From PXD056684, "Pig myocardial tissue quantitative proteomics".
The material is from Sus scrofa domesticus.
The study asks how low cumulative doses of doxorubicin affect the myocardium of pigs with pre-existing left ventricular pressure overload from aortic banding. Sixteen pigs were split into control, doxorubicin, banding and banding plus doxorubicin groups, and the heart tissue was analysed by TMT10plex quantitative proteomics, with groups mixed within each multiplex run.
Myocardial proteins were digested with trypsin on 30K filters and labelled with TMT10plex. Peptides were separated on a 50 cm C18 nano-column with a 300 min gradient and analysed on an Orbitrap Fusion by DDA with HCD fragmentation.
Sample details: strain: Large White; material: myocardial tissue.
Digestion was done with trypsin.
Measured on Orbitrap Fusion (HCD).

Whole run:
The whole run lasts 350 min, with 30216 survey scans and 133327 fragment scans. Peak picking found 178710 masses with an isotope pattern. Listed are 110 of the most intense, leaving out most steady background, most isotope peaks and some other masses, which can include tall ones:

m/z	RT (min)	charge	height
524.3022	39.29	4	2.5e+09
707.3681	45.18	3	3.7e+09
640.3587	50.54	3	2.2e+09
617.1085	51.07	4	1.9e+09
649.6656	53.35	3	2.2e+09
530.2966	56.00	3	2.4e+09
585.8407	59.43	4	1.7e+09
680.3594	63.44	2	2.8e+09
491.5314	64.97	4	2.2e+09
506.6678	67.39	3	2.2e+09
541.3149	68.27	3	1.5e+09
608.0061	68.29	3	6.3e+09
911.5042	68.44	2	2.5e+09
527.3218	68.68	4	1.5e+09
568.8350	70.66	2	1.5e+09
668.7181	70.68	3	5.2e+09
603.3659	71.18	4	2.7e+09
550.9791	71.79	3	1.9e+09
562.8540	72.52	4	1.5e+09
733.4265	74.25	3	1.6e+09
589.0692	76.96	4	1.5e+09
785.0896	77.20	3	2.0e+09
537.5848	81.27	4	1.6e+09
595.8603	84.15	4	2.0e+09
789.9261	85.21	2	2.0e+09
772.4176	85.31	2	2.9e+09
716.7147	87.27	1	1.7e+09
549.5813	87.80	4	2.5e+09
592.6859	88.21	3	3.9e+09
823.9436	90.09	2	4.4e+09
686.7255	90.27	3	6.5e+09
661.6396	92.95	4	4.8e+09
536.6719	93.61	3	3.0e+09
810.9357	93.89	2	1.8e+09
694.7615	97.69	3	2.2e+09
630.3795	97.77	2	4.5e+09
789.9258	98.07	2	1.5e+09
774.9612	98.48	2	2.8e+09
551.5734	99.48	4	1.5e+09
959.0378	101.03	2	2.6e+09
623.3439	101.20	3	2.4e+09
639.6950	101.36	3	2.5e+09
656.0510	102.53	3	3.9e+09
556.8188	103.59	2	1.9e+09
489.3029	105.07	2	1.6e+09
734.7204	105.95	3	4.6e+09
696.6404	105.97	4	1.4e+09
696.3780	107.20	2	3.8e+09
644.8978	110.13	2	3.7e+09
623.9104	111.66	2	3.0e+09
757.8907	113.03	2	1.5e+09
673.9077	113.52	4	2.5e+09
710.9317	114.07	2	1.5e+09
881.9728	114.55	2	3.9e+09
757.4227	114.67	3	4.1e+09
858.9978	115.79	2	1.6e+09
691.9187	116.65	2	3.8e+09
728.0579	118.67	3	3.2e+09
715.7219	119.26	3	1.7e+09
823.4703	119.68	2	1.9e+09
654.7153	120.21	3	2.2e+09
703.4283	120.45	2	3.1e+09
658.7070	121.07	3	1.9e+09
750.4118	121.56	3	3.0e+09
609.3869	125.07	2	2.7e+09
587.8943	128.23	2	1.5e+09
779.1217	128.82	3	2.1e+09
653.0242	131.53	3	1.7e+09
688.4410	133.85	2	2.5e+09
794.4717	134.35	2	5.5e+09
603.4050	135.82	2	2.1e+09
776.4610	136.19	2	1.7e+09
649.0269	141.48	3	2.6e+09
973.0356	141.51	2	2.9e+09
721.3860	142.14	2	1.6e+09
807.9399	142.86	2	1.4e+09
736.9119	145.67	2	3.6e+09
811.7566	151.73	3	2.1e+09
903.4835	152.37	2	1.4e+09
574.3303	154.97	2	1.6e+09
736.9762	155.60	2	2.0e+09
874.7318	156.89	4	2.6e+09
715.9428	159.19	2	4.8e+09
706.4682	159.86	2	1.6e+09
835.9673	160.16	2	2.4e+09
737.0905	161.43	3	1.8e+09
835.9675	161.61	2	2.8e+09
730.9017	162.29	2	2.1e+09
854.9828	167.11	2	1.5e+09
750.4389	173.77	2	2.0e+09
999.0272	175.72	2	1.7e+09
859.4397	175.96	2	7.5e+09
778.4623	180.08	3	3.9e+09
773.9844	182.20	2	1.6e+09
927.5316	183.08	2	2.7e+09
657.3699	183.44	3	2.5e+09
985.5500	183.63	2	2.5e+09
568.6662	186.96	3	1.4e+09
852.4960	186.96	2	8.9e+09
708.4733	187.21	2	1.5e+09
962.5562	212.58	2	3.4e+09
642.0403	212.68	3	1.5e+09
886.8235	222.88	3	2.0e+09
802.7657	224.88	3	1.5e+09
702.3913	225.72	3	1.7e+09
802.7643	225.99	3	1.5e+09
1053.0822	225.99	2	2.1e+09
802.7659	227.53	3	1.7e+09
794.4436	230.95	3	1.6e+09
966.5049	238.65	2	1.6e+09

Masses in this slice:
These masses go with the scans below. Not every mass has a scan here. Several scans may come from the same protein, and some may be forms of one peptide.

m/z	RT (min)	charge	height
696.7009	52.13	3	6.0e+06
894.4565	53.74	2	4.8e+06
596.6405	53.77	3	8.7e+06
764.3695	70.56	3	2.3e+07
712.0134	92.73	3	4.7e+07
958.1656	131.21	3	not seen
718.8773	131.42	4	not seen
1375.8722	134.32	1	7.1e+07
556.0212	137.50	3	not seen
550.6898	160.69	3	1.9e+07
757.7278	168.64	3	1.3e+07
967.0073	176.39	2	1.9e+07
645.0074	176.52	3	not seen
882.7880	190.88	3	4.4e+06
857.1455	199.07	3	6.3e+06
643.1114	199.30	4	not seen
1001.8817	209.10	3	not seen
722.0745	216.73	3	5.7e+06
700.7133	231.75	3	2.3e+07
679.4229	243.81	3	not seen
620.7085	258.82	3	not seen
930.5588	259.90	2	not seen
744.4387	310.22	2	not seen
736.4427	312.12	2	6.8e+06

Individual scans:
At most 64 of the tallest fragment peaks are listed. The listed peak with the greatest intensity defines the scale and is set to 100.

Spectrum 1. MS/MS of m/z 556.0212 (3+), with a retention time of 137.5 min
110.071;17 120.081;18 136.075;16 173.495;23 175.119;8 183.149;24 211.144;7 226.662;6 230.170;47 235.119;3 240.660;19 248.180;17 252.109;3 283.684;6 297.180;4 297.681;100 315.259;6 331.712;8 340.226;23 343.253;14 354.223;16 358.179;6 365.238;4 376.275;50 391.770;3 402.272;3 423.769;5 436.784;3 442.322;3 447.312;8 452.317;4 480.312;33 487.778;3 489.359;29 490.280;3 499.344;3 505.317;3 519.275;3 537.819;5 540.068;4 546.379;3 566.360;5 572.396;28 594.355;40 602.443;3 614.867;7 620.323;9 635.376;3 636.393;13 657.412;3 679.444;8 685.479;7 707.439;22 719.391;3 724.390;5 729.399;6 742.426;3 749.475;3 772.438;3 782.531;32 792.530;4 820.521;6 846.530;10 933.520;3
Assignments: 110.071 is immonium H; 183.149 is internal-IP-CO; 211.144 is internal-IP; 230.170 is tag ion; 240.660 is b2++; 252.109 is internal-HN; 297.681 is b3++; 315.259 is a1+; 343.253 is b1+; 354.223 is b4++; 358.179 is internal-PIM(ox); 376.275 is y1+; 391.770 is y5-CH4SO++; 423.769 is y5++; 452.317 is a2+; 480.312 is b2+; 489.359 is y2+; 566.360 is a3+; 572.396 is y3-CH4SO+; 594.355 is b3+; 636.393 is y3+; 679.444 is a4+; 685.479 is y4-CH4SO+; 707.439 is b4+; 749.475 is y4+; 782.531 is y5-CH4SO+; 792.530 is a5+; 820.521 is b5+; 846.530 is y5+
Top candidate: (tmt)-IHNLIPIM(ox)LK(tmt)
Probability correct: 99%
Protein: Atypical kinase COQ8A, mitochondrial (COQ8A, A0A5G2R212)

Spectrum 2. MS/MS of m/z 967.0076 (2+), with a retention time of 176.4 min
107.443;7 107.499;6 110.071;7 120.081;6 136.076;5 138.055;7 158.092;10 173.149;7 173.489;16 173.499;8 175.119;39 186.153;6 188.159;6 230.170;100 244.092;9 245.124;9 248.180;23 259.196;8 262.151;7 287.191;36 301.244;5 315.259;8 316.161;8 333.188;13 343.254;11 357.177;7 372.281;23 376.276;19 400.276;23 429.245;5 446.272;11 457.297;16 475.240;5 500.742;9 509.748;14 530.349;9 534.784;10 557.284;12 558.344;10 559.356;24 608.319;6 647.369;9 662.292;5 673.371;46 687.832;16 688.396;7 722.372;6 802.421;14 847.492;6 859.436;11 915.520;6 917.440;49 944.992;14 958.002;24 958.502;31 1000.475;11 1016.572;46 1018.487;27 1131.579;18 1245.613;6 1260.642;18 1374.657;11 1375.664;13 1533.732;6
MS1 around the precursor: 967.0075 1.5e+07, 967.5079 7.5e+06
Assignments: 158.092 is y1-NH3+; 175.119 is y1+; 230.170 is tag ion; 244.092 is internal-NE; 245.124 is y2-NH3+; 259.196 is a1+; 262.151 is y2+; 287.191 is b1+; 316.161 is y3-NH3+; 333.188 is y3+; 357.177 is internal-LNE; 372.281 is a2+; 400.276 is b2+; 429.245 is y4-NH3+; 446.272 is y4+; 457.297 is b3+; 530.349 is a4+; 558.344 is b4+; 559.356 is y5+; 673.371 is b5+; 688.396 is y6+; 802.421 is b6+; 915.520 is y8+; 917.440 is b7+; 958.002 is parent-H2O++; 958.502 is parent-NH3++; 1000.475 is b8-H2O+; 1016.572 is y9+; 1018.487 is b8+; 1131.579 is b9+; 1245.613 is b10+; 1260.642 is y11+; 1374.657 is b11+; 1375.664 is y12+; 1533.732 is y14+
Top candidate: (tmt)-GLGTDEDTLNEILASR
Probability correct: 99%
Protein: Annexin A1 (ANXA1, P19619)

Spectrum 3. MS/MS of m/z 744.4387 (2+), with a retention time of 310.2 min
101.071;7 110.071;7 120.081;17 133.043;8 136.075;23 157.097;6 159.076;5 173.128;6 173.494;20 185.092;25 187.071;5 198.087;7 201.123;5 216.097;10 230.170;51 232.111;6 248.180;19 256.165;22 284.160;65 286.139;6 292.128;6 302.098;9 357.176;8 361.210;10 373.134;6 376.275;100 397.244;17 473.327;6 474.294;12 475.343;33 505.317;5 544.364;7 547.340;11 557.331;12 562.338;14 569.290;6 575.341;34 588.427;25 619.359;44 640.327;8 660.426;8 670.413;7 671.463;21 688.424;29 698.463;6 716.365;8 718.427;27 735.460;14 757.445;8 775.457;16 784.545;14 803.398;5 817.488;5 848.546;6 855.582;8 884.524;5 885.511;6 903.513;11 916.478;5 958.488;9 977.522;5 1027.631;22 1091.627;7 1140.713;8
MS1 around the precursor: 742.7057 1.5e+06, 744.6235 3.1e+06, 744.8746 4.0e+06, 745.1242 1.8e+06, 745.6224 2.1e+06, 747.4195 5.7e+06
Assignments: 157.097 is a2+; 185.092 is b2+; 230.170 is tag ion; 256.165 is a3+; 284.160 is b3+; 286.139 is internal-LGD; 357.176 is internal-LGDA; 376.275 is y1+; 397.244 is b4+; 475.343 is y2+; 569.290 is b6+; 588.427 is y3+; 640.327 is b7+; 671.463 is y4-CH4SO+; 735.460 is y4+; 784.545 is y5-CH4SO+; 848.546 is y5+; 855.582 is y6-CH4SO+; 1027.631 is y8-CH4SO+; 1091.627 is y8+; 1140.713 is y9-CH4SO+
Top candidate: (ac)-AAVLGDALM(ox)LVK(tmt)
Probability correct: 99%
Protein: Atypical kinase COQ8A, mitochondrial (COQ8A, A0A5G2R212)
Likely also present: (tmt)-MLTISQC(cam)SLADDAAYQC(cam)VVGGEK(tmt), charge 4, m/z 744.37; its peaks: 474.294 is b2+; 505.317 is y2+; 562.338 is y3+; 575.341 is b3+; 619.359 is y4+; 688.424 is b4+; 718.427 is y5+; 775.457 is b5+; 903.513 is b6+; 977.522 is y7+

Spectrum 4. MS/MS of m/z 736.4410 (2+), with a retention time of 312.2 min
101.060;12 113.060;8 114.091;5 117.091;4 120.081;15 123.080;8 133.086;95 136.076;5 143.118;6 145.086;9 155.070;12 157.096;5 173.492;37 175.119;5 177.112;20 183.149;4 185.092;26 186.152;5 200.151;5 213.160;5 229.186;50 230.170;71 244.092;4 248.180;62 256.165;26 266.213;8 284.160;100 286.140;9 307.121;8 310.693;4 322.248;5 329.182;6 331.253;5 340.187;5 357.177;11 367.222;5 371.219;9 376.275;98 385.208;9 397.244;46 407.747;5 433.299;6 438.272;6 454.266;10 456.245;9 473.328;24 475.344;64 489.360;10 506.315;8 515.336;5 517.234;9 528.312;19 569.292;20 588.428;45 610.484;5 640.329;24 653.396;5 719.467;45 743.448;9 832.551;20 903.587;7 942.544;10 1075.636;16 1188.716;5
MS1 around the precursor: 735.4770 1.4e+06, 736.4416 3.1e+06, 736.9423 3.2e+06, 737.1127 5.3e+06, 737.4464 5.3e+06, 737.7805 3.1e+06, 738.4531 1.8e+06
Relative to scan 3, the neutral mass is about 16.00 Da lighter. Shared peaks include that scan's b2+, b3+, b4+, b6+, b7+, y1+, y2+ and y3+. Moved by the same mass: that scan's y4+ to 719.467, y5+ to 832.551, y8+ to 1075.636.
Assignments: 157.096 is a2+; 185.092 is b2+; 213.160 is internal-VL; 230.170 is tag ion; 244.092 is internal-GDA; 256.165 is a3+; 284.160 is b3+; 286.140 is internal-LGD; 357.177 is internal-LGDA; 376.275 is y1+; 385.208 is internal-VLGD; 397.244 is b4+; 454.266 is b5+; 475.344 is y2+; 569.292 is b6+; 588.428 is y3+; 640.329 is b7+; 719.467 is y4+; 832.551 is y5+; 903.587 is y6+; 1075.636 is y8+; 1188.716 is y9+
Top candidate: (ac)-AAVLGDALMLVK(tmt)
Probability correct: 99%
Protein: Atypical kinase COQ8A, mitochondrial (COQ8A, A0A5G2R212)

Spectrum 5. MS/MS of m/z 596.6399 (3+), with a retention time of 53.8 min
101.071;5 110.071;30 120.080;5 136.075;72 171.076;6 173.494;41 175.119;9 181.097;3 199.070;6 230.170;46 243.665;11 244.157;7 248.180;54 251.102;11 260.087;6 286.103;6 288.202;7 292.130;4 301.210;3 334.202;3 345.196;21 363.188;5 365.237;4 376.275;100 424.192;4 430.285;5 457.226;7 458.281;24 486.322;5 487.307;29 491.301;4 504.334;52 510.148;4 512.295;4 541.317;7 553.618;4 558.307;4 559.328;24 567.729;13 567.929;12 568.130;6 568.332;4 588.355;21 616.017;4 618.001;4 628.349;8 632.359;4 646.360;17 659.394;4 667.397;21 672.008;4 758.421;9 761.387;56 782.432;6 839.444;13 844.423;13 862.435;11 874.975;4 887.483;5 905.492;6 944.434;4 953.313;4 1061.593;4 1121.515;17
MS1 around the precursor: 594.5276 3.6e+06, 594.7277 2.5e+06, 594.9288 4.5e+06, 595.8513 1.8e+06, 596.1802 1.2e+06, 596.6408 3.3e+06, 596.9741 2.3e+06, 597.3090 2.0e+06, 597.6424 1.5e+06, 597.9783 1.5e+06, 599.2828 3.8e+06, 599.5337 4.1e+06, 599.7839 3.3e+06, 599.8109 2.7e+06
Assignments: 101.071 is immonium Q; 136.075 is immonium Y; 230.170 is tag ion; 244.157 is y2-NH3++; 260.087 is internal-SGD; 292.130 is internal-YQ; 334.202 is y3++; 345.196 is b1+; 376.275 is y1+; 430.285 is a2+; 458.281 is b2+; 486.322 is y2-H2O+; 487.307 is y2-NH3+; 504.334 is y2+; 541.317 is b3-H2O+; 559.328 is b3+; 628.349 is b4-H2O+; 646.360 is b4+; 667.397 is y3+; 761.387 is b5+; 839.444 is y5+; 844.423 is b6-H2O+; 862.435 is b6+; 1121.515 is b9+
Top candidate: (tmt)-DITSDTSGDYQK(tmt)
Probability correct: 99%
Protein: Annexin A1 (ANXA1, P19619)
Likely also present: (tmt)-QAEVTFVGHPDK(tmt), charge 3, m/z 596.00; its peaks: 491.301 is y2+; 558.307 is b3+; 588.355 is y3+; 758.421 is b5+; 782.432 is y5+; 905.492 is b6+

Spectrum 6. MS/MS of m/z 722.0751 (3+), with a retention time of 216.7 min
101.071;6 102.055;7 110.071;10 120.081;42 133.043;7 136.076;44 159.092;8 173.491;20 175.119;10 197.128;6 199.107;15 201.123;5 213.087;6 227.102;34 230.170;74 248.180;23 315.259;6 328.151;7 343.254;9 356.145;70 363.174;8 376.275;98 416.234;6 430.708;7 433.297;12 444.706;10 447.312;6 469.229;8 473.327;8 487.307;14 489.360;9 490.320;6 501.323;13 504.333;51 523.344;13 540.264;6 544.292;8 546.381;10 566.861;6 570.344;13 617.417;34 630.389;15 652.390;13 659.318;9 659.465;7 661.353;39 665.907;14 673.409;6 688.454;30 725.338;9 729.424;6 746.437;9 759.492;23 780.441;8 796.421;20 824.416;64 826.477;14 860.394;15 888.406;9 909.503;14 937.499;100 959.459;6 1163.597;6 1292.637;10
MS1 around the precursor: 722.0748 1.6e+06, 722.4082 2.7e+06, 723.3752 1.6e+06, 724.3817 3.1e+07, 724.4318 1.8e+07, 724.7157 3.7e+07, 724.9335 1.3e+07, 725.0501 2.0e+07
Assignments: 101.071 is immonium Q; 102.055 is immonium E; 133.043 is immonium C(cam); 136.076 is immonium Y; 199.107 is internal-PE-CO; 227.102 is internal-PE; 230.170 is tag ion; 356.145 is internal-PEE; 376.275 is y1+; 469.229 is internal-LPEE; 473.327 is a3+; 487.307 is y2-NH3+; 501.323 is b3+; 504.333 is y2+; 540.264 is internal-PEELA; 617.417 is y3+; 661.353 is b4+; 688.454 is y4+; 759.492 is y5+; 796.421 is a5+; 824.416 is b5+; 909.503 is a6+; 937.499 is b6+; 1163.597 is b8+; 1292.637 is b9+
Top candidate: (tmt)-TGLC(cam)YLPEELAALQK(tmt)
Probability correct: 99%
Protein: Leucine-rich repeat flightless-interacting protein 1 (FLII, A0A0B8RTP4)

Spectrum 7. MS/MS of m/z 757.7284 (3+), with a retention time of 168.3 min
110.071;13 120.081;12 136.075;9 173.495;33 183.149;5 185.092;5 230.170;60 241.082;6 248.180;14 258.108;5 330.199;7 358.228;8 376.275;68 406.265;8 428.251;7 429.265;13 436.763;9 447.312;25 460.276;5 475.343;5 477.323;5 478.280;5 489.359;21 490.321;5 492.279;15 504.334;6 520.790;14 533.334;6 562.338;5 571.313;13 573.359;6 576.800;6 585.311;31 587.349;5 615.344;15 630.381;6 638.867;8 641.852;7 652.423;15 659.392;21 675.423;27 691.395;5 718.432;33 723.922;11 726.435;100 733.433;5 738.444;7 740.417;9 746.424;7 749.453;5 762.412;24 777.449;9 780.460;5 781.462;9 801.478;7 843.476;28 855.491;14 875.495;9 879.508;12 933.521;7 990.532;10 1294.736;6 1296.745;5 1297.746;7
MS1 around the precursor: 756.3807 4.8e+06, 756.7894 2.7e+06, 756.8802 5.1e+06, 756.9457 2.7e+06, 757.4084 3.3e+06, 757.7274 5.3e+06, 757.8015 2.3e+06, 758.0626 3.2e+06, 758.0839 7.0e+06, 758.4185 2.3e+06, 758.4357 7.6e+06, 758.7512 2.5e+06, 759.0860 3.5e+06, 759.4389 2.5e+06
Assignments: 120.081 is immonium F; 136.075 is immonium Y; 230.170 is tag ion; 358.228 is b1+; 376.275 is y1+; 429.265 is b2+; 489.359 is y2+; 587.349 is a3+; 615.344 is b3+; 652.423 is y3+; 762.412 is b4+; 781.462 is y4+; 875.495 is b5+; 990.532 is b6+
Top candidate: (tmt)-QAWFIDNEEQEYIK(tmt)
Probability correct: 99%
Protein: Annexin A1 (ANXA1, P19619)

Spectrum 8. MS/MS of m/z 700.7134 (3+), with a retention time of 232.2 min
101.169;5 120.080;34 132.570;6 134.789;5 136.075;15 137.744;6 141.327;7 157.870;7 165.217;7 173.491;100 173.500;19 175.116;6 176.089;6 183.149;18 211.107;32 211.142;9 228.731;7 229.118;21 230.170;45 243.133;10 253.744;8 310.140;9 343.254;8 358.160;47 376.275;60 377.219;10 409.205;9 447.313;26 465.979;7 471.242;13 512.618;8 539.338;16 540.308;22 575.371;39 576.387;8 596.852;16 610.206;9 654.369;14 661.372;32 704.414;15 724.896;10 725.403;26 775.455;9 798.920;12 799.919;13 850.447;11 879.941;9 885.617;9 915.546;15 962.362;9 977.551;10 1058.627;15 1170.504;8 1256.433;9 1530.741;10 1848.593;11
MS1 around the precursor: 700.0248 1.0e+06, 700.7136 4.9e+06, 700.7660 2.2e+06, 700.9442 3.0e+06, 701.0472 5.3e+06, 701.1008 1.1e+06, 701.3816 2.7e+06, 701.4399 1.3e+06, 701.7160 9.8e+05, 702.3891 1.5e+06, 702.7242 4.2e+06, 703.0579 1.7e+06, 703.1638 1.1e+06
Assignments: 211.107 is b2-H2O+; 229.118 is b2+; 230.170 is tag ion; 358.160 is b3+; 376.275 is y1+; 447.313 is y2+; 471.242 is b4+; 575.371 is y4+; 704.414 is y5+; 775.455 is y6+; 977.551 is y8+
Top candidate: (ac)-SVELEEALPLTTAEGAAK(tmt)
Probability correct: 99%
Protein: H1.10 linker histone (H1-10, A0A4X1TWR8)

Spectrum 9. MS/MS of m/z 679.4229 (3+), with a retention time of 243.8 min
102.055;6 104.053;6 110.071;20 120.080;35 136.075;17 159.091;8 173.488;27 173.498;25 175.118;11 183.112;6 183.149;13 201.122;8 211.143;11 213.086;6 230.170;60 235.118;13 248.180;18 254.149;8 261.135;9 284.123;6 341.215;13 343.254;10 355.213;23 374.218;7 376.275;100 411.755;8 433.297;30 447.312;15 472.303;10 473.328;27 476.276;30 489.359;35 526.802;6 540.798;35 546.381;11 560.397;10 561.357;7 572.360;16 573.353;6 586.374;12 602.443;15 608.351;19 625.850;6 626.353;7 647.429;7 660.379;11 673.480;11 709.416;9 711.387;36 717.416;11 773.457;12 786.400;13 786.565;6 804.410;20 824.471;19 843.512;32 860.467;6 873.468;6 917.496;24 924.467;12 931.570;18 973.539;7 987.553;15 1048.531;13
Assignments: 102.055 is immonium E; 110.071 is immonium H; 230.170 is tag ion; 355.213 is b5++; 376.275 is y1+; 411.755 is b6++; 476.276 is b7++; 489.359 is y2+; 540.798 is b8++; 572.360 is b4+; 602.443 is y3+; 625.850 is b10++; 626.353 is b10++ isotope; 673.480 is y4+; 709.416 is b5+; 786.565 is y5+
Top candidate: (tmt)-ALTGHLEEVALALLK(tmt)
Probability correct: 98%
Protein: Annexin A1 (ANXA1, P19619)

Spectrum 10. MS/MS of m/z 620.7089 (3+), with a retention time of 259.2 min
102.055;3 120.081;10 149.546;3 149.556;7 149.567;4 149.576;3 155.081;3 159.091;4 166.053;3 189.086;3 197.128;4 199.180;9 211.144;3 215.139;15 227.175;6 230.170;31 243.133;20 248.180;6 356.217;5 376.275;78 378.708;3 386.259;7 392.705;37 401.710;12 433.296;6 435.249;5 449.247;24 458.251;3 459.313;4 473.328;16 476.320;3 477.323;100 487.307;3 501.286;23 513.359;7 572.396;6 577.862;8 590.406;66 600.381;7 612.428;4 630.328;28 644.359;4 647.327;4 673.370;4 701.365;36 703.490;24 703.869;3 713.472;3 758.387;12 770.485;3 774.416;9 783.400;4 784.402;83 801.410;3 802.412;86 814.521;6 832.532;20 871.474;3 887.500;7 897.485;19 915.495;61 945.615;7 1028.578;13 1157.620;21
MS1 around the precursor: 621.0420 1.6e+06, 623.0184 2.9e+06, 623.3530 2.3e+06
Assignments: 102.055 is immonium E; 197.128 is internal-TI-H2O; 199.180 is internal-II-CO; 215.139 is internal-TI; 227.175 is internal-II; 230.170 is tag ion; 243.133 is internal-IE; 356.217 is internal-IIE; 376.275 is y1+; 386.259 is b2+; 459.313 is y2-H2O+; 477.323 is y2+; 501.286 is b3+; 572.396 is y3-H2O+; 590.406 is y3+; 630.328 is b4+; 673.370 is a5+; 701.365 is b5+; 703.490 is y4+; 774.416 is a6+; 784.402 is b6-H2O+; 802.412 is b6+; 814.521 is y5-H2O+; 832.532 is y5+; 887.500 is a7+; 897.485 is b7-H2O+; 915.495 is b7+; 945.615 is y6+; 1028.578 is b8+; 1157.620 is b9+
Top candidate: (tmt)-GVDEATIIEILTK(tmt)
Probability correct: 99%
Protein: a variant or close relative of Annexin A1 (ANXA1, P19619)

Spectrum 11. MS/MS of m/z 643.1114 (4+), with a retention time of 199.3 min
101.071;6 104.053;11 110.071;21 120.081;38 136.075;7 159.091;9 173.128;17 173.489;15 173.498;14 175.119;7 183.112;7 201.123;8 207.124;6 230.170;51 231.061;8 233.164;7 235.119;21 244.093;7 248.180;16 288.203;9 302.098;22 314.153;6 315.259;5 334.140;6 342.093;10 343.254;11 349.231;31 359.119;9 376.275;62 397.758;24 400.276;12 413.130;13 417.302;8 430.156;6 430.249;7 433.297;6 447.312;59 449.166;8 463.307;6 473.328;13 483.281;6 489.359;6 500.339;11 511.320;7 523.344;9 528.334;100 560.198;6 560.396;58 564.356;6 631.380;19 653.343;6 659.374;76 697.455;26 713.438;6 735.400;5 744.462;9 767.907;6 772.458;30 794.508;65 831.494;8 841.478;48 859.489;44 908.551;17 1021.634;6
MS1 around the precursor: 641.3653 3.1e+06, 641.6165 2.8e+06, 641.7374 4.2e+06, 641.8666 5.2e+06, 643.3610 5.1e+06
Assignments: 101.071 is immonium Q; 104.053 is immonium M; 110.071 is immonium H; 120.081 is immonium F; 173.128 is internal-LS-CO; 183.112 is internal-LS-H2O; 201.123 is internal-LS; 207.124 is internal-PH-CO; 230.170 is tag ion; 231.061 is internal-DD; 235.119 is internal-PH; 244.093 is internal-QD; 302.098 is internal-DDA; 315.259 is a1+; 334.140 is internal-DAF; 343.254 is b1+; 349.231 is y4++; 359.119 is internal-QDD; 376.275 is y1+; 397.758 is y5++; 400.276 is b2+; 430.156 is internal-QDDA; 447.312 is y2+; 449.166 is internal-DDAF; 500.339 is a3+; 511.320 is y7++; 528.334 is b3+; 560.396 is y3+; 631.380 is a4+; 659.374 is b4+; 697.455 is y4+; 735.400 is y11++; 744.462 is a5+; 772.458 is b5+; 794.508 is y5+; 831.494 is a6+; 841.478 is b6-H2O+; 859.489 is b6+; 908.551 is y6+; 1021.634 is y7+
Top candidate: (tmt)-LGQMLSIQDDAFINPHLAK(tmt)
Probability correct: 99%
Protein: Atypical kinase COQ8A, mitochondrial (COQ8A, A0A5G2R212)

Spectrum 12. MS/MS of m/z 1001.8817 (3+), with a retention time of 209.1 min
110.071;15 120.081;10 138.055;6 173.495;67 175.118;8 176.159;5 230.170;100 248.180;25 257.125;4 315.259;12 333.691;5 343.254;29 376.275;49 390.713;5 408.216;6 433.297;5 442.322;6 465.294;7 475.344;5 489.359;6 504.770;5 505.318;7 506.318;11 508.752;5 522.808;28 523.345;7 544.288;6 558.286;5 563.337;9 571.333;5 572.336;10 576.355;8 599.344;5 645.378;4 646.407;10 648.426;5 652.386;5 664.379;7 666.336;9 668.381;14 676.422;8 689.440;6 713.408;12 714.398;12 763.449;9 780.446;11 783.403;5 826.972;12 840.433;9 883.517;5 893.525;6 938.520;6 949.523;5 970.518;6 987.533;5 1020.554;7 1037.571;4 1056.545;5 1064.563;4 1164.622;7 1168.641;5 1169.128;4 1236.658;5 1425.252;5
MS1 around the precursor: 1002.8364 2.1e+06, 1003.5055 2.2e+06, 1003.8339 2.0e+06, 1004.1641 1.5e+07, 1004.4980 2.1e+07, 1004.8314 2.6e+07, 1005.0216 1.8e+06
Assignments: 230.170 is tag ion; 315.259 is a1+; 343.254 is b1+; 376.275 is y1+; 505.318 is y2+; 506.318 is b2+; 563.337 is b3+; 599.344 is y6++; 645.378 is internal-ETK(tmt)G; 648.426 is a4+; 668.381 is y3+; 676.422 is b4+; 714.398 is y8++; 763.449 is b5+; 783.403 is y4+; 840.433 is y5+; 1064.563 is y14++; 1164.622 is b8+; 1168.641 is b17++
Top candidate: (tmt)-LYGISLC(cam)QAILDETK(tmt)GDYEK(tmt)
Probability correct: 99%
Protein: Annexin A1 (ANXA1, P19619)

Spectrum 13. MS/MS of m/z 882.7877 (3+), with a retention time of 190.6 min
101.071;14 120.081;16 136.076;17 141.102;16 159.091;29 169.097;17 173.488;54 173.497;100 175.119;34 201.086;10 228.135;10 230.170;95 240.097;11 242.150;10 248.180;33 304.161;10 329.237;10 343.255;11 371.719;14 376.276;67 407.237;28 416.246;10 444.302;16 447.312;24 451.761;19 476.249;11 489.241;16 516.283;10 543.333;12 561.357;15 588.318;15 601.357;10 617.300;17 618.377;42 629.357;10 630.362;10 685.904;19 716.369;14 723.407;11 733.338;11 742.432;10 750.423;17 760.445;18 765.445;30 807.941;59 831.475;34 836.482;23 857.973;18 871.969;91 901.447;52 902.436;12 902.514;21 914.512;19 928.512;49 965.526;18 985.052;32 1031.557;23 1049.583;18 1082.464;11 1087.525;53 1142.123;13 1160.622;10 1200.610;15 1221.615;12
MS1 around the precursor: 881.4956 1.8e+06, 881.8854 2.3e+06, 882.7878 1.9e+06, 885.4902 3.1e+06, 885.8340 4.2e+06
Assignments: 101.071 is immonium Q; 159.091 is immonium W; 175.119 is y1+; 230.170 is tag ion; 304.161 is y2+; 444.302 is b2+; 489.241 is y4+; 617.300 is y5+; 716.369 is y6+; 742.432 is b5-H2O+; 760.445 is b5+; 831.475 is b6+; 901.447 is y8+; 902.514 is b7+; 1031.557 is b8+; 1087.525 is y9+; 1200.610 is y10+
Top candidate: (tmt)-TLQSTAAEQMGVIWGQVQGQER
Probability correct: 98%
Protein: Atypical kinase COQ8A, mitochondrial (COQ8A, A0A5G2R212)
Likely also present: (tmt)-EQTPGK(tmt)GTLEDQIIQANPALEAFGNAK(tmt), charge 4, m/z 882.74; its peaks: 376.276 is y1+; 447.312 is y2+; 561.357 is y3+; 588.318 is b3+; 618.377 is y4+; 765.445 is y5+; 836.482 is y6+; 965.526 is y7+

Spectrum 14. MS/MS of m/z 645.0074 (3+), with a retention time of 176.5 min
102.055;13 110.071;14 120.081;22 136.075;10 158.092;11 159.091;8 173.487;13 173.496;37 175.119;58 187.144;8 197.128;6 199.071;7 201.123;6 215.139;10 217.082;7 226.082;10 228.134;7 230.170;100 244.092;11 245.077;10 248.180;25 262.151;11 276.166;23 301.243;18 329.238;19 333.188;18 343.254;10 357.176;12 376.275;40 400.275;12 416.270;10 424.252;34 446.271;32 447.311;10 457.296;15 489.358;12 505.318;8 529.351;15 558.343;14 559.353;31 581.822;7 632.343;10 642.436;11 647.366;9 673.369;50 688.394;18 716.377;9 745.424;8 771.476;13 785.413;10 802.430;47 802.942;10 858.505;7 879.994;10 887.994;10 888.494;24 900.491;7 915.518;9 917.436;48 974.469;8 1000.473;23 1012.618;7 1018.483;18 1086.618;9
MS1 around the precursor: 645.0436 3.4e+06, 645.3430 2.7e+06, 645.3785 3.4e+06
The same neutral mass as scan 2, in a different charge state and at about the same time. Recurring here: scan 2's b8+, y1+, y2+, y3+, y4+, y5+, y6+ and y8+.
Assignments: 102.055 is immonium E; 158.092 is y1-NH3+; 175.119 is y1+; 230.170 is tag ion; 262.151 is y2+; 333.188 is y3+; 357.176 is internal-LNE; 400.275 is b2+; 446.271 is y4+; 457.296 is b3+; 558.343 is b4+; 559.353 is y5+; 673.369 is b5+; 688.394 is y6+; 785.413 is y7-NH3+; 915.518 is y8+; 917.436 is b7+; 1000.473 is b8-H2O+; 1018.483 is b8+
Top candidate: (tmt)-GLGTDEDTLNEILASR
Probability correct: 99%
Protein: Annexin A1 (ANXA1, P19619)
Likely also present: (tmt)-VSILESLDK(tmt)WER, charge 3, m/z 645.04; its peaks: 416.270 is b2+; 529.351 is b3+; 642.436 is b4+; 771.476 is b5+; 858.505 is b6+; 1086.618 is b8+

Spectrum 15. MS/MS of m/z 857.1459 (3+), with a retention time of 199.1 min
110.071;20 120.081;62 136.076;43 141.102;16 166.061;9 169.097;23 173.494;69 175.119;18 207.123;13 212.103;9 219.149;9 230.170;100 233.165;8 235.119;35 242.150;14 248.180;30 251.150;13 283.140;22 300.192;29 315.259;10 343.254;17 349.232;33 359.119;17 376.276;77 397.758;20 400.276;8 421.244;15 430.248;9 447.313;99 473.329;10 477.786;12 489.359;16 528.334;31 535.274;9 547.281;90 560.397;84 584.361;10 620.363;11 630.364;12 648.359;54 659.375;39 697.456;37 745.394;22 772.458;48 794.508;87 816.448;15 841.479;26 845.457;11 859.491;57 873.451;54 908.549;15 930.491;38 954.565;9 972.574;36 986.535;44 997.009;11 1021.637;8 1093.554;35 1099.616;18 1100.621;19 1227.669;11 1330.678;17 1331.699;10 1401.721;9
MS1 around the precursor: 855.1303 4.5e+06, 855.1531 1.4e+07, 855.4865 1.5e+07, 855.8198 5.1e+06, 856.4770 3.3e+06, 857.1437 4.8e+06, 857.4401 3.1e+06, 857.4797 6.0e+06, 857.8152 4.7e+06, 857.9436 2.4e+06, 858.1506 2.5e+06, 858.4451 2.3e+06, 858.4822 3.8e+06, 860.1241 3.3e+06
The same neutral mass as scan 11, at another charge and at about the same time. Shared peaks include that scan's y2+, y3+, y4+, y4++, y5+, y5++, y6+ and y7+.
Assignments: 110.071 is immonium H; 120.081 is immonium F; 207.123 is internal-PH-CO; 212.103 is internal-NP; 230.170 is tag ion; 235.119 is internal-PH; 242.150 is internal-IQ; 251.150 is internal-HL; 315.259 is a1+; 343.254 is b1+; 349.232 is y4++; 359.119 is internal-QDD; 376.276 is y1+; 397.758 is y5++; 400.276 is b2+; 447.313 is y2+; 528.334 is b3+; 560.397 is y3+; 659.375 is b4+; 697.456 is y4+; 772.458 is b5+; 794.508 is y5+; 841.479 is b6-H2O+; 859.491 is b6+; 908.549 is y6+; 954.565 is b7-H2O+; 972.574 is b7+; 997.009 is b16-NH3++; 1021.637 is y7+; 1330.678 is b10+; 1401.721 is b11+
Top candidate: (tmt)-LGQMLSIQDDAFINPHLAK(tmt)
Probability correct: 99%
Protein: Atypical kinase COQ8A, mitochondrial (COQ8A, A0A5G2R212)
Likely also present: (tmt)-TGM(ox)LPANYIEFVN, charge 2, m/z 857.44; its peaks: 535.274 is b3+; 648.359 is b4+; 816.448 is b6+; 930.491 is b7+; 1093.554 is b8+

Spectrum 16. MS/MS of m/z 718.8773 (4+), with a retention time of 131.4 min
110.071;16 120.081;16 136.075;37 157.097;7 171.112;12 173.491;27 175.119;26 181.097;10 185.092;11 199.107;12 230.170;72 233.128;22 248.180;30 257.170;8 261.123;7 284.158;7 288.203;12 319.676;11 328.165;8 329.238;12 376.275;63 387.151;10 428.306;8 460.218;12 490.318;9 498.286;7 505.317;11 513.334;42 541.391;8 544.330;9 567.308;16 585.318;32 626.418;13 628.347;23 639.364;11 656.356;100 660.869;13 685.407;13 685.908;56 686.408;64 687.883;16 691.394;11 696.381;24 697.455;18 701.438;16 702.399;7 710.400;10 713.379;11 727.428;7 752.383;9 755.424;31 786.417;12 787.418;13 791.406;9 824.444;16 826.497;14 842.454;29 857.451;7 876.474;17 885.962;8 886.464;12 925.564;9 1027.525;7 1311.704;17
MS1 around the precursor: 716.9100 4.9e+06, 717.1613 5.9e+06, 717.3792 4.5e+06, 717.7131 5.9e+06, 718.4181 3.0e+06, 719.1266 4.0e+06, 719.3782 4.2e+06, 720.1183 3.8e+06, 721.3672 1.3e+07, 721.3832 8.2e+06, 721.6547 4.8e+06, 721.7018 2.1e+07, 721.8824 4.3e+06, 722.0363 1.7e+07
Assignments: 110.071 is immonium H; 120.081 is immonium F; 136.075 is immonium Y; 157.097 is internal-SP-CO; 171.112 is internal-AV; 181.097 is internal-PT-H2O; 185.092 is internal-SP; 199.107 is internal-PT; 230.170 is tag ion; 233.128 is internal-PY-CO; 257.170 is y2++; 261.123 is internal-PY; 284.158 is internal-VSP; 376.275 is y1+; 387.151 is internal-PSSD; 460.218 is internal-PTFN; 498.286 is b4+; 513.334 is y2+; 567.308 is b5-H2O+; 585.318 is b5+; 626.418 is y3+; 656.356 is b6+; 697.455 is y4+; 713.379 is y11++; 727.428 is a7+; 755.424 is b7+; 824.444 is b8-H2O+; 826.497 is y5+; 842.454 is b8+; 885.962 is y14++; 886.464 is y14++ isotope; 925.564 is y6+; 1311.704 is y10+
Top candidate: (tmt)-GGPGSAVSPYPTFNPSSDVEALHK(tmt)
Probability correct: 99%
Protein: a variant or close relative of Annexin A1 (ANXA1, P19619)

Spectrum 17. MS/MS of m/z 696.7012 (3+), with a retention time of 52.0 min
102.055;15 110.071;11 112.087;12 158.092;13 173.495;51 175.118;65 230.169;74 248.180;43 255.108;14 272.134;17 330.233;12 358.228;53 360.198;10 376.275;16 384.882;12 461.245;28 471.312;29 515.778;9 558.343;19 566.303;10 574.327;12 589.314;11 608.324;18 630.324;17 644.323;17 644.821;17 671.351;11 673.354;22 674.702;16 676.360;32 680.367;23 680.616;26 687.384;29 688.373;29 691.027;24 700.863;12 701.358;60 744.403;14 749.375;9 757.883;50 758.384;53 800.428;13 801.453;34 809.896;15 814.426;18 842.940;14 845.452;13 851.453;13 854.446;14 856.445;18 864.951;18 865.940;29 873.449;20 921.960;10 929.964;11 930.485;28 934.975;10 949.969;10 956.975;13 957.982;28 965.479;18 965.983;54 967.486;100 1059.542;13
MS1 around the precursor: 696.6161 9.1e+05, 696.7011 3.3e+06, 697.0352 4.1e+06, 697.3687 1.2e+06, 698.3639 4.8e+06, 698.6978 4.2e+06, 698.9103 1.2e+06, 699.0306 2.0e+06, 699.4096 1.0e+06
Assignments: 102.055 is immonium E; 112.087 is immonium R-NH3; 158.092 is y1-NH3+; 175.118 is y1+; 230.169 is tag ion; 272.134 is y2-NH3+; 330.233 is a1+; 358.228 is b1+; 360.198 is y3+; 461.245 is y4+; 471.312 is b2+; 558.343 is b3+; 574.327 is y5+; 608.324 is y10++; 644.323 is b9++; 644.821 is b9++ isotope; 671.351 is y6-NH3+; 687.384 is b4+; 688.373 is y6+; 691.027 is parent-NH3+++; 700.863 is b10++; 701.358 is y12++; 744.403 is b5+; 749.375 is b11-NH3++; 757.883 is b11++; 758.384 is b11++ isotope; 801.453 is y7+; 814.426 is b12++; 845.452 is a6+; 856.445 is b13-NH3++; 864.951 is b13++; 865.940 is y15++; 873.449 is b6+; 1059.542 is y9+
Top candidate: (tmt)-QISEGEREELNLTANR
Probability correct: 99%
Protein: BAG family molecular chaperone regulator 2 (BAG2, A0A287AV76)

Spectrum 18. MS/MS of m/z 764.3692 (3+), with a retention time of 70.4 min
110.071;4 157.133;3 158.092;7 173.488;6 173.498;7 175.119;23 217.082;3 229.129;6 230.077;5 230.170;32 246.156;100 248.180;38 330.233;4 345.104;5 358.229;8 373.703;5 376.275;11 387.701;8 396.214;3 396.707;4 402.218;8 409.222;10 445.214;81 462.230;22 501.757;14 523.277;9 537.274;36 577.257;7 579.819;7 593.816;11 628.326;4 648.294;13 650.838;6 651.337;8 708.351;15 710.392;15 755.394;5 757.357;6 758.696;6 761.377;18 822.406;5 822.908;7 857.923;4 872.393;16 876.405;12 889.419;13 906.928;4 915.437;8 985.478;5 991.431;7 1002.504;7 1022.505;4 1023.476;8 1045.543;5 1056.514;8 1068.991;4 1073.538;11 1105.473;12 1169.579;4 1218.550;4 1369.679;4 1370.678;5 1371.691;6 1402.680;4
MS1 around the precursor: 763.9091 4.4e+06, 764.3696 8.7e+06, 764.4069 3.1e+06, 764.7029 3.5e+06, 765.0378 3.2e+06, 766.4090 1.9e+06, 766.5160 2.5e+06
Assignments: 158.092 is y1-NH3+; 175.119 is y1+; 217.082 is internal-SE; 229.129 is y2-NH3+; 230.077 is internal-ND; 230.170 is tag ion; 246.156 is y2+; 345.104 is internal-NDD; 387.701 is b5++; 402.218 is b2+; 445.214 is b6++; 462.230 is y4+; 501.757 is b7++; 537.274 is b8++; 577.257 is y5+; 593.816 is b9++; 628.326 is b4-NH3+; 648.294 is y6+; 650.838 is b10++; 651.337 is b10++ isotope; 708.351 is b11++; 758.696 is parent-NH3+++; 761.377 is y7+; 822.406 is b13++; 822.908 is b13++ isotope; 857.923 is b14++; 872.393 is b6-NH3+; 876.405 is y8+; 889.419 is b6+; 906.928 is b15-NH3++; 915.437 is b15++; 985.478 is b7-NH3+; 991.431 is y9+; 1002.504 is b7+; 1023.476 is b17++; 1045.543 is a8+; 1056.514 is b8-NH3+; 1073.538 is b8+; 1105.473 is y10+; 1218.550 is y11+; 1402.680 is y13+
Top candidate: (tmt)-GDRSEDLAINDDLADTDAR
Probability correct: 99%
Protein: Annexin A1 (ANXA1, P19619)

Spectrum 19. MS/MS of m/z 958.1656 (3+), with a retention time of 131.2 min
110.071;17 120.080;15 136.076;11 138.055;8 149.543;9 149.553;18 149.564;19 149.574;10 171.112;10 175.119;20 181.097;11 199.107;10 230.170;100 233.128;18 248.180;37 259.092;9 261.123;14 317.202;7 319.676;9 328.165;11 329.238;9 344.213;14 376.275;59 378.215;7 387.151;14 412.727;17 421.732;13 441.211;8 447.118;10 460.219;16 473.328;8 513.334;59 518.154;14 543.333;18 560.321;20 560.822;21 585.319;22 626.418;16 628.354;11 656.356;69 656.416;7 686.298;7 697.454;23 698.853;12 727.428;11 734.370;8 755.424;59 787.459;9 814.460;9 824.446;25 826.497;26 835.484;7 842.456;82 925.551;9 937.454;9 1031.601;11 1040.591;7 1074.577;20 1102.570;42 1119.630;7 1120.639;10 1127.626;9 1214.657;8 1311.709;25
The same neutral mass as scan 16, in a different charge state and at about the same time. Shared peaks include that scan's b7+, b8+, y1+, y2+, y3+, y4+, y5+ and y10+.
Assignments: 110.071 is immonium H; 120.080 is immonium F; 136.076 is immonium Y; 171.112 is internal-AV; 181.097 is internal-PT-H2O; 199.107 is internal-PT; 230.170 is tag ion; 233.128 is internal-PY-CO; 261.123 is internal-PY; 344.213 is b2+; 376.275 is y1+; 387.151 is internal-PSSD; 460.219 is internal-PTFN; 513.334 is y2+; 585.319 is b5+; 626.418 is y3+; 656.356 is b6+; 697.454 is y4+; 727.428 is a7+; 755.424 is b7+; 814.460 is a8+; 824.446 is b8-H2O+; 826.497 is y5+; 842.456 is b8+; 1040.591 is y7+; 1074.577 is a10+; 1102.570 is b10+; 1127.626 is y8+; 1214.657 is y9+; 1311.709 is y10+
Top candidate: (tmt)-GGPGSAVSPYPTFNPSSDVEALHK(tmt)
Probability correct: 99%
Protein: a variant or close relative of Annexin A1 (ANXA1, P19619)

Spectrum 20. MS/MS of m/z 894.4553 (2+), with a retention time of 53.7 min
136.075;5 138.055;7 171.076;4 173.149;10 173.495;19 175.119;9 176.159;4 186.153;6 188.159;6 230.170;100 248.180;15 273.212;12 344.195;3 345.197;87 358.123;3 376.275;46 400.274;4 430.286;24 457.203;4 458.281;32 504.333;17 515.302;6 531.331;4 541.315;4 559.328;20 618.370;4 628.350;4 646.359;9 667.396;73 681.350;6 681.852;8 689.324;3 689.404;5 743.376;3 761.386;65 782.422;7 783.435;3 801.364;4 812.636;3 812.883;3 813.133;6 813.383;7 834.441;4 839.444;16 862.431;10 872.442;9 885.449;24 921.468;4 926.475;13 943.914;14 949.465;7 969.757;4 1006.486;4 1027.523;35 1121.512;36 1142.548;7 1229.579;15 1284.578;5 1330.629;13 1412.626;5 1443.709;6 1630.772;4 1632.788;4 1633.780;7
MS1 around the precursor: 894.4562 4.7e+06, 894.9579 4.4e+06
The same neutral mass as scan 5, at another charge and at about the same time. Shared peaks include that scan's b4+, b5+, b6+, b9+, y1+, y2+, y3+ and y5+.
Assignments: 136.075 is immonium Y; 230.170 is tag ion; 345.197 is b1+; 376.275 is y1+; 430.286 is a2+; 458.281 is b2+; 504.333 is y2+; 531.331 is a3+; 541.315 is b3-H2O+; 559.328 is b3+; 628.350 is b4-H2O+; 646.359 is b4+; 667.396 is y3+; 743.376 is b5-H2O+; 761.386 is b5+; 782.422 is y4+; 834.441 is a6+; 839.444 is y5+; 862.431 is b6+; 885.449 is parent-H2O++; 921.468 is a7+; 926.475 is y6+; 949.465 is b7+; 1006.486 is b8+; 1027.523 is y7+; 1121.512 is b9+; 1142.548 is y8+; 1229.579 is y9+; 1284.578 is b10+; 1330.629 is y10+; 1412.626 is b11+; 1443.709 is y11+
Top candidate: (tmt)-DITSDTSGDYQK(tmt)
Probability correct: 99%
Protein: Annexin A1 (ANXA1, P19619)

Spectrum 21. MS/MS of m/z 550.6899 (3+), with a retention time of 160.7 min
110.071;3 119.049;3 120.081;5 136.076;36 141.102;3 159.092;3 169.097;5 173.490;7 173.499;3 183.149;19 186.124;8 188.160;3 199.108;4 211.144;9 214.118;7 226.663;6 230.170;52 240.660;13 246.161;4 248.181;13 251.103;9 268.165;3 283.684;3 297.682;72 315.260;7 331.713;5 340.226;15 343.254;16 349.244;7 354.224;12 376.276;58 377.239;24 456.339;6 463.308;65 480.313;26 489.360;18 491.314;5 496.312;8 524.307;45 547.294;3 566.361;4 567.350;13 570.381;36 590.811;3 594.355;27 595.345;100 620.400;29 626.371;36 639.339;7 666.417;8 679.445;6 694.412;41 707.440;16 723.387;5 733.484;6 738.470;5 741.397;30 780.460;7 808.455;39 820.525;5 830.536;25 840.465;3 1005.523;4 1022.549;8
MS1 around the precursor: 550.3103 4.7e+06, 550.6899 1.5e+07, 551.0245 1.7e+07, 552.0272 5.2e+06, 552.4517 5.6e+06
Relative to scan 1, this peptide measures about 15.99 Da lighter. Shared peaks include scan 1's b2++, b3+, b3++, b4+, b4++, b5+, y1+ and y2+. Moved by the same mass: scan 1's y3+ to 620.400, y4+ to 733.484, y5+ to 830.536.
Assignments: 110.071 is immonium H; 230.170 is tag ion; 240.660 is b2++; 297.682 is b3++; 315.260 is a1+; 343.254 is b1+; 354.224 is b4++; 376.276 is y1+; 480.313 is b2+; 489.360 is y2+; 566.361 is a3+; 594.355 is b3+; 620.400 is y3+; 679.445 is a4+; 707.440 is b4+; 733.484 is y4+; 820.525 is b5+; 830.536 is y5+
Top candidate: (tmt)-IHNLIPIMLK(tmt)
Probability correct: 99%
Protein: Atypical kinase COQ8A, mitochondrial (COQ8A, A0A5G2R212)
Likely also present: (tmt)-FFAVNVDYSK(tmt), charge 3, m/z 549.98; its peaks: 463.308 is y2+; 524.307 is b2+; 595.345 is b3+; 626.371 is y3+; 694.412 is b4+; 741.397 is y4+; 808.455 is b5+; 840.465 is y5+; 1022.549 is b7+

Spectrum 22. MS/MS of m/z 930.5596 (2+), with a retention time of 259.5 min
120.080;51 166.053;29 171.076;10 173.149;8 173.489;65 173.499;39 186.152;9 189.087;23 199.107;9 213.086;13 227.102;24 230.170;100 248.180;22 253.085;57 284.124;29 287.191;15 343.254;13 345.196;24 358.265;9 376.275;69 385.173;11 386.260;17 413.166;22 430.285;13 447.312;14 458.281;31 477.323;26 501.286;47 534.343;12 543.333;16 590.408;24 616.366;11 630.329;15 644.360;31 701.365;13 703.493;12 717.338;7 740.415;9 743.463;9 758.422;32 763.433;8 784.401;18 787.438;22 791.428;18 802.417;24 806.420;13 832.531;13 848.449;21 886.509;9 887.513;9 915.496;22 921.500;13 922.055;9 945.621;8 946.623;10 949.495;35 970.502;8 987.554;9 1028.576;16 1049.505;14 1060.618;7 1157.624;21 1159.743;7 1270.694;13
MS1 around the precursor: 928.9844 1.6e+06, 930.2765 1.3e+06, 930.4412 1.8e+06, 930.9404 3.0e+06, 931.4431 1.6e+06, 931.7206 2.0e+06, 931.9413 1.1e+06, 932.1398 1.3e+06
Same neutral mass as scan 10, in a different charge state and at about the same time. The peaks in common include that scan's b8+, b9+, y1+, y2+, y3+, y4+, y5+ and y6+.
Assignments: 230.170 is tag ion; 287.191 is b1+; 358.265 is a2+; 376.275 is y1+; 386.260 is b2+; 477.323 is y2+; 501.286 is b3+; 590.408 is y3+; 630.329 is b4+; 701.365 is b5+; 703.493 is y4+; 784.401 is b6-H2O+; 802.417 is b6+; 832.531 is y5+; 915.496 is b7+; 945.621 is y6+; 1028.576 is b8+; 1157.624 is b9+; 1159.743 is y8+; 1270.694 is b10+
Top candidate: (tmt)-GVDEATIIEILTK(tmt)
Probability correct: 99%
Protein: a variant or close relative of Annexin A1 (ANXA1, P19619)

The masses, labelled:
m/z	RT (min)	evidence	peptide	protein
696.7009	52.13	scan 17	(tmt)-QISEGEREELNLTANR	BAG2
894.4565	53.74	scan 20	(tmt)-DITSDTSGDYQK(tmt)	ANXA1
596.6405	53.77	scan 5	(tmt)-DITSDTSGDYQK(tmt)	ANXA1
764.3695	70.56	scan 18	(tmt)-GDRSEDLAINDDLADTDAR	ANXA1
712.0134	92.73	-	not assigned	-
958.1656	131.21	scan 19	(tmt)-GGPGSAVSPYPTFNPSSDVEALHK(tmt)	a variant or close relative of ANXA1
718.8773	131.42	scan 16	(tmt)-GGPGSAVSPYPTFNPSSDVEALHK(tmt)	a variant or close relative of ANXA1
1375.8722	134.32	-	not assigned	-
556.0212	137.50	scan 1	(tmt)-IHNLIPIM(ox)LK(tmt)	COQ8A
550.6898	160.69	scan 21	(tmt)-IHNLIPIMLK(tmt)	COQ8A
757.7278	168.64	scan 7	(tmt)-QAWFIDNEEQEYIK(tmt)	ANXA1
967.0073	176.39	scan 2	(tmt)-GLGTDEDTLNEILASR	ANXA1
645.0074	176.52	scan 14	(tmt)-GLGTDEDTLNEILASR	ANXA1
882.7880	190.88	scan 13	(tmt)-TLQSTAAEQMGVIWGQVQGQER	COQ8A
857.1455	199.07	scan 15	(tmt)-LGQMLSIQDDAFINPHLAK(tmt)	COQ8A
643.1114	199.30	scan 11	(tmt)-LGQMLSIQDDAFINPHLAK(tmt)	COQ8A
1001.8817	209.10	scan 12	(tmt)-LYGISLC(cam)QAILDETK(tmt)GDYEK(tmt)	ANXA1
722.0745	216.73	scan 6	(tmt)-TGLC(cam)YLPEELAALQK(tmt)	FLII
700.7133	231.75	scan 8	(ac)-SVELEEALPLTTAEGAAK(tmt)	H1-10
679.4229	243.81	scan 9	(tmt)-ALTGHLEEVALALLK(tmt)	ANXA1
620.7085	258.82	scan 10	(tmt)-GVDEATIIEILTK(tmt)	a variant or close relative of ANXA1
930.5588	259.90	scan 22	(tmt)-GVDEATIIEILTK(tmt)	a variant or close relative of ANXA1
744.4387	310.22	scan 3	(ac)-AAVLGDALM(ox)LVK(tmt)	COQ8A
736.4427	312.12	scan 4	(ac)-AAVLGDALMLVK(tmt)	COQ8A

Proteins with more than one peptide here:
- Scans 1, 3, 4, 11, 13, 15 and 21: 4 peptides of Atypical kinase COQ8A, mitochondrial (COQ8A, A0A5G2R212). These scans cover residues 2-13, 42-63, 269-287 and 616-625 of its 677 residues.
- Scans 2, 5, 7, 9, 10, 12, 14, 16, 18, 19, 20 and 22: 8 peptides of Annexin A1 (ANXA1, P19619) or of its close relatives.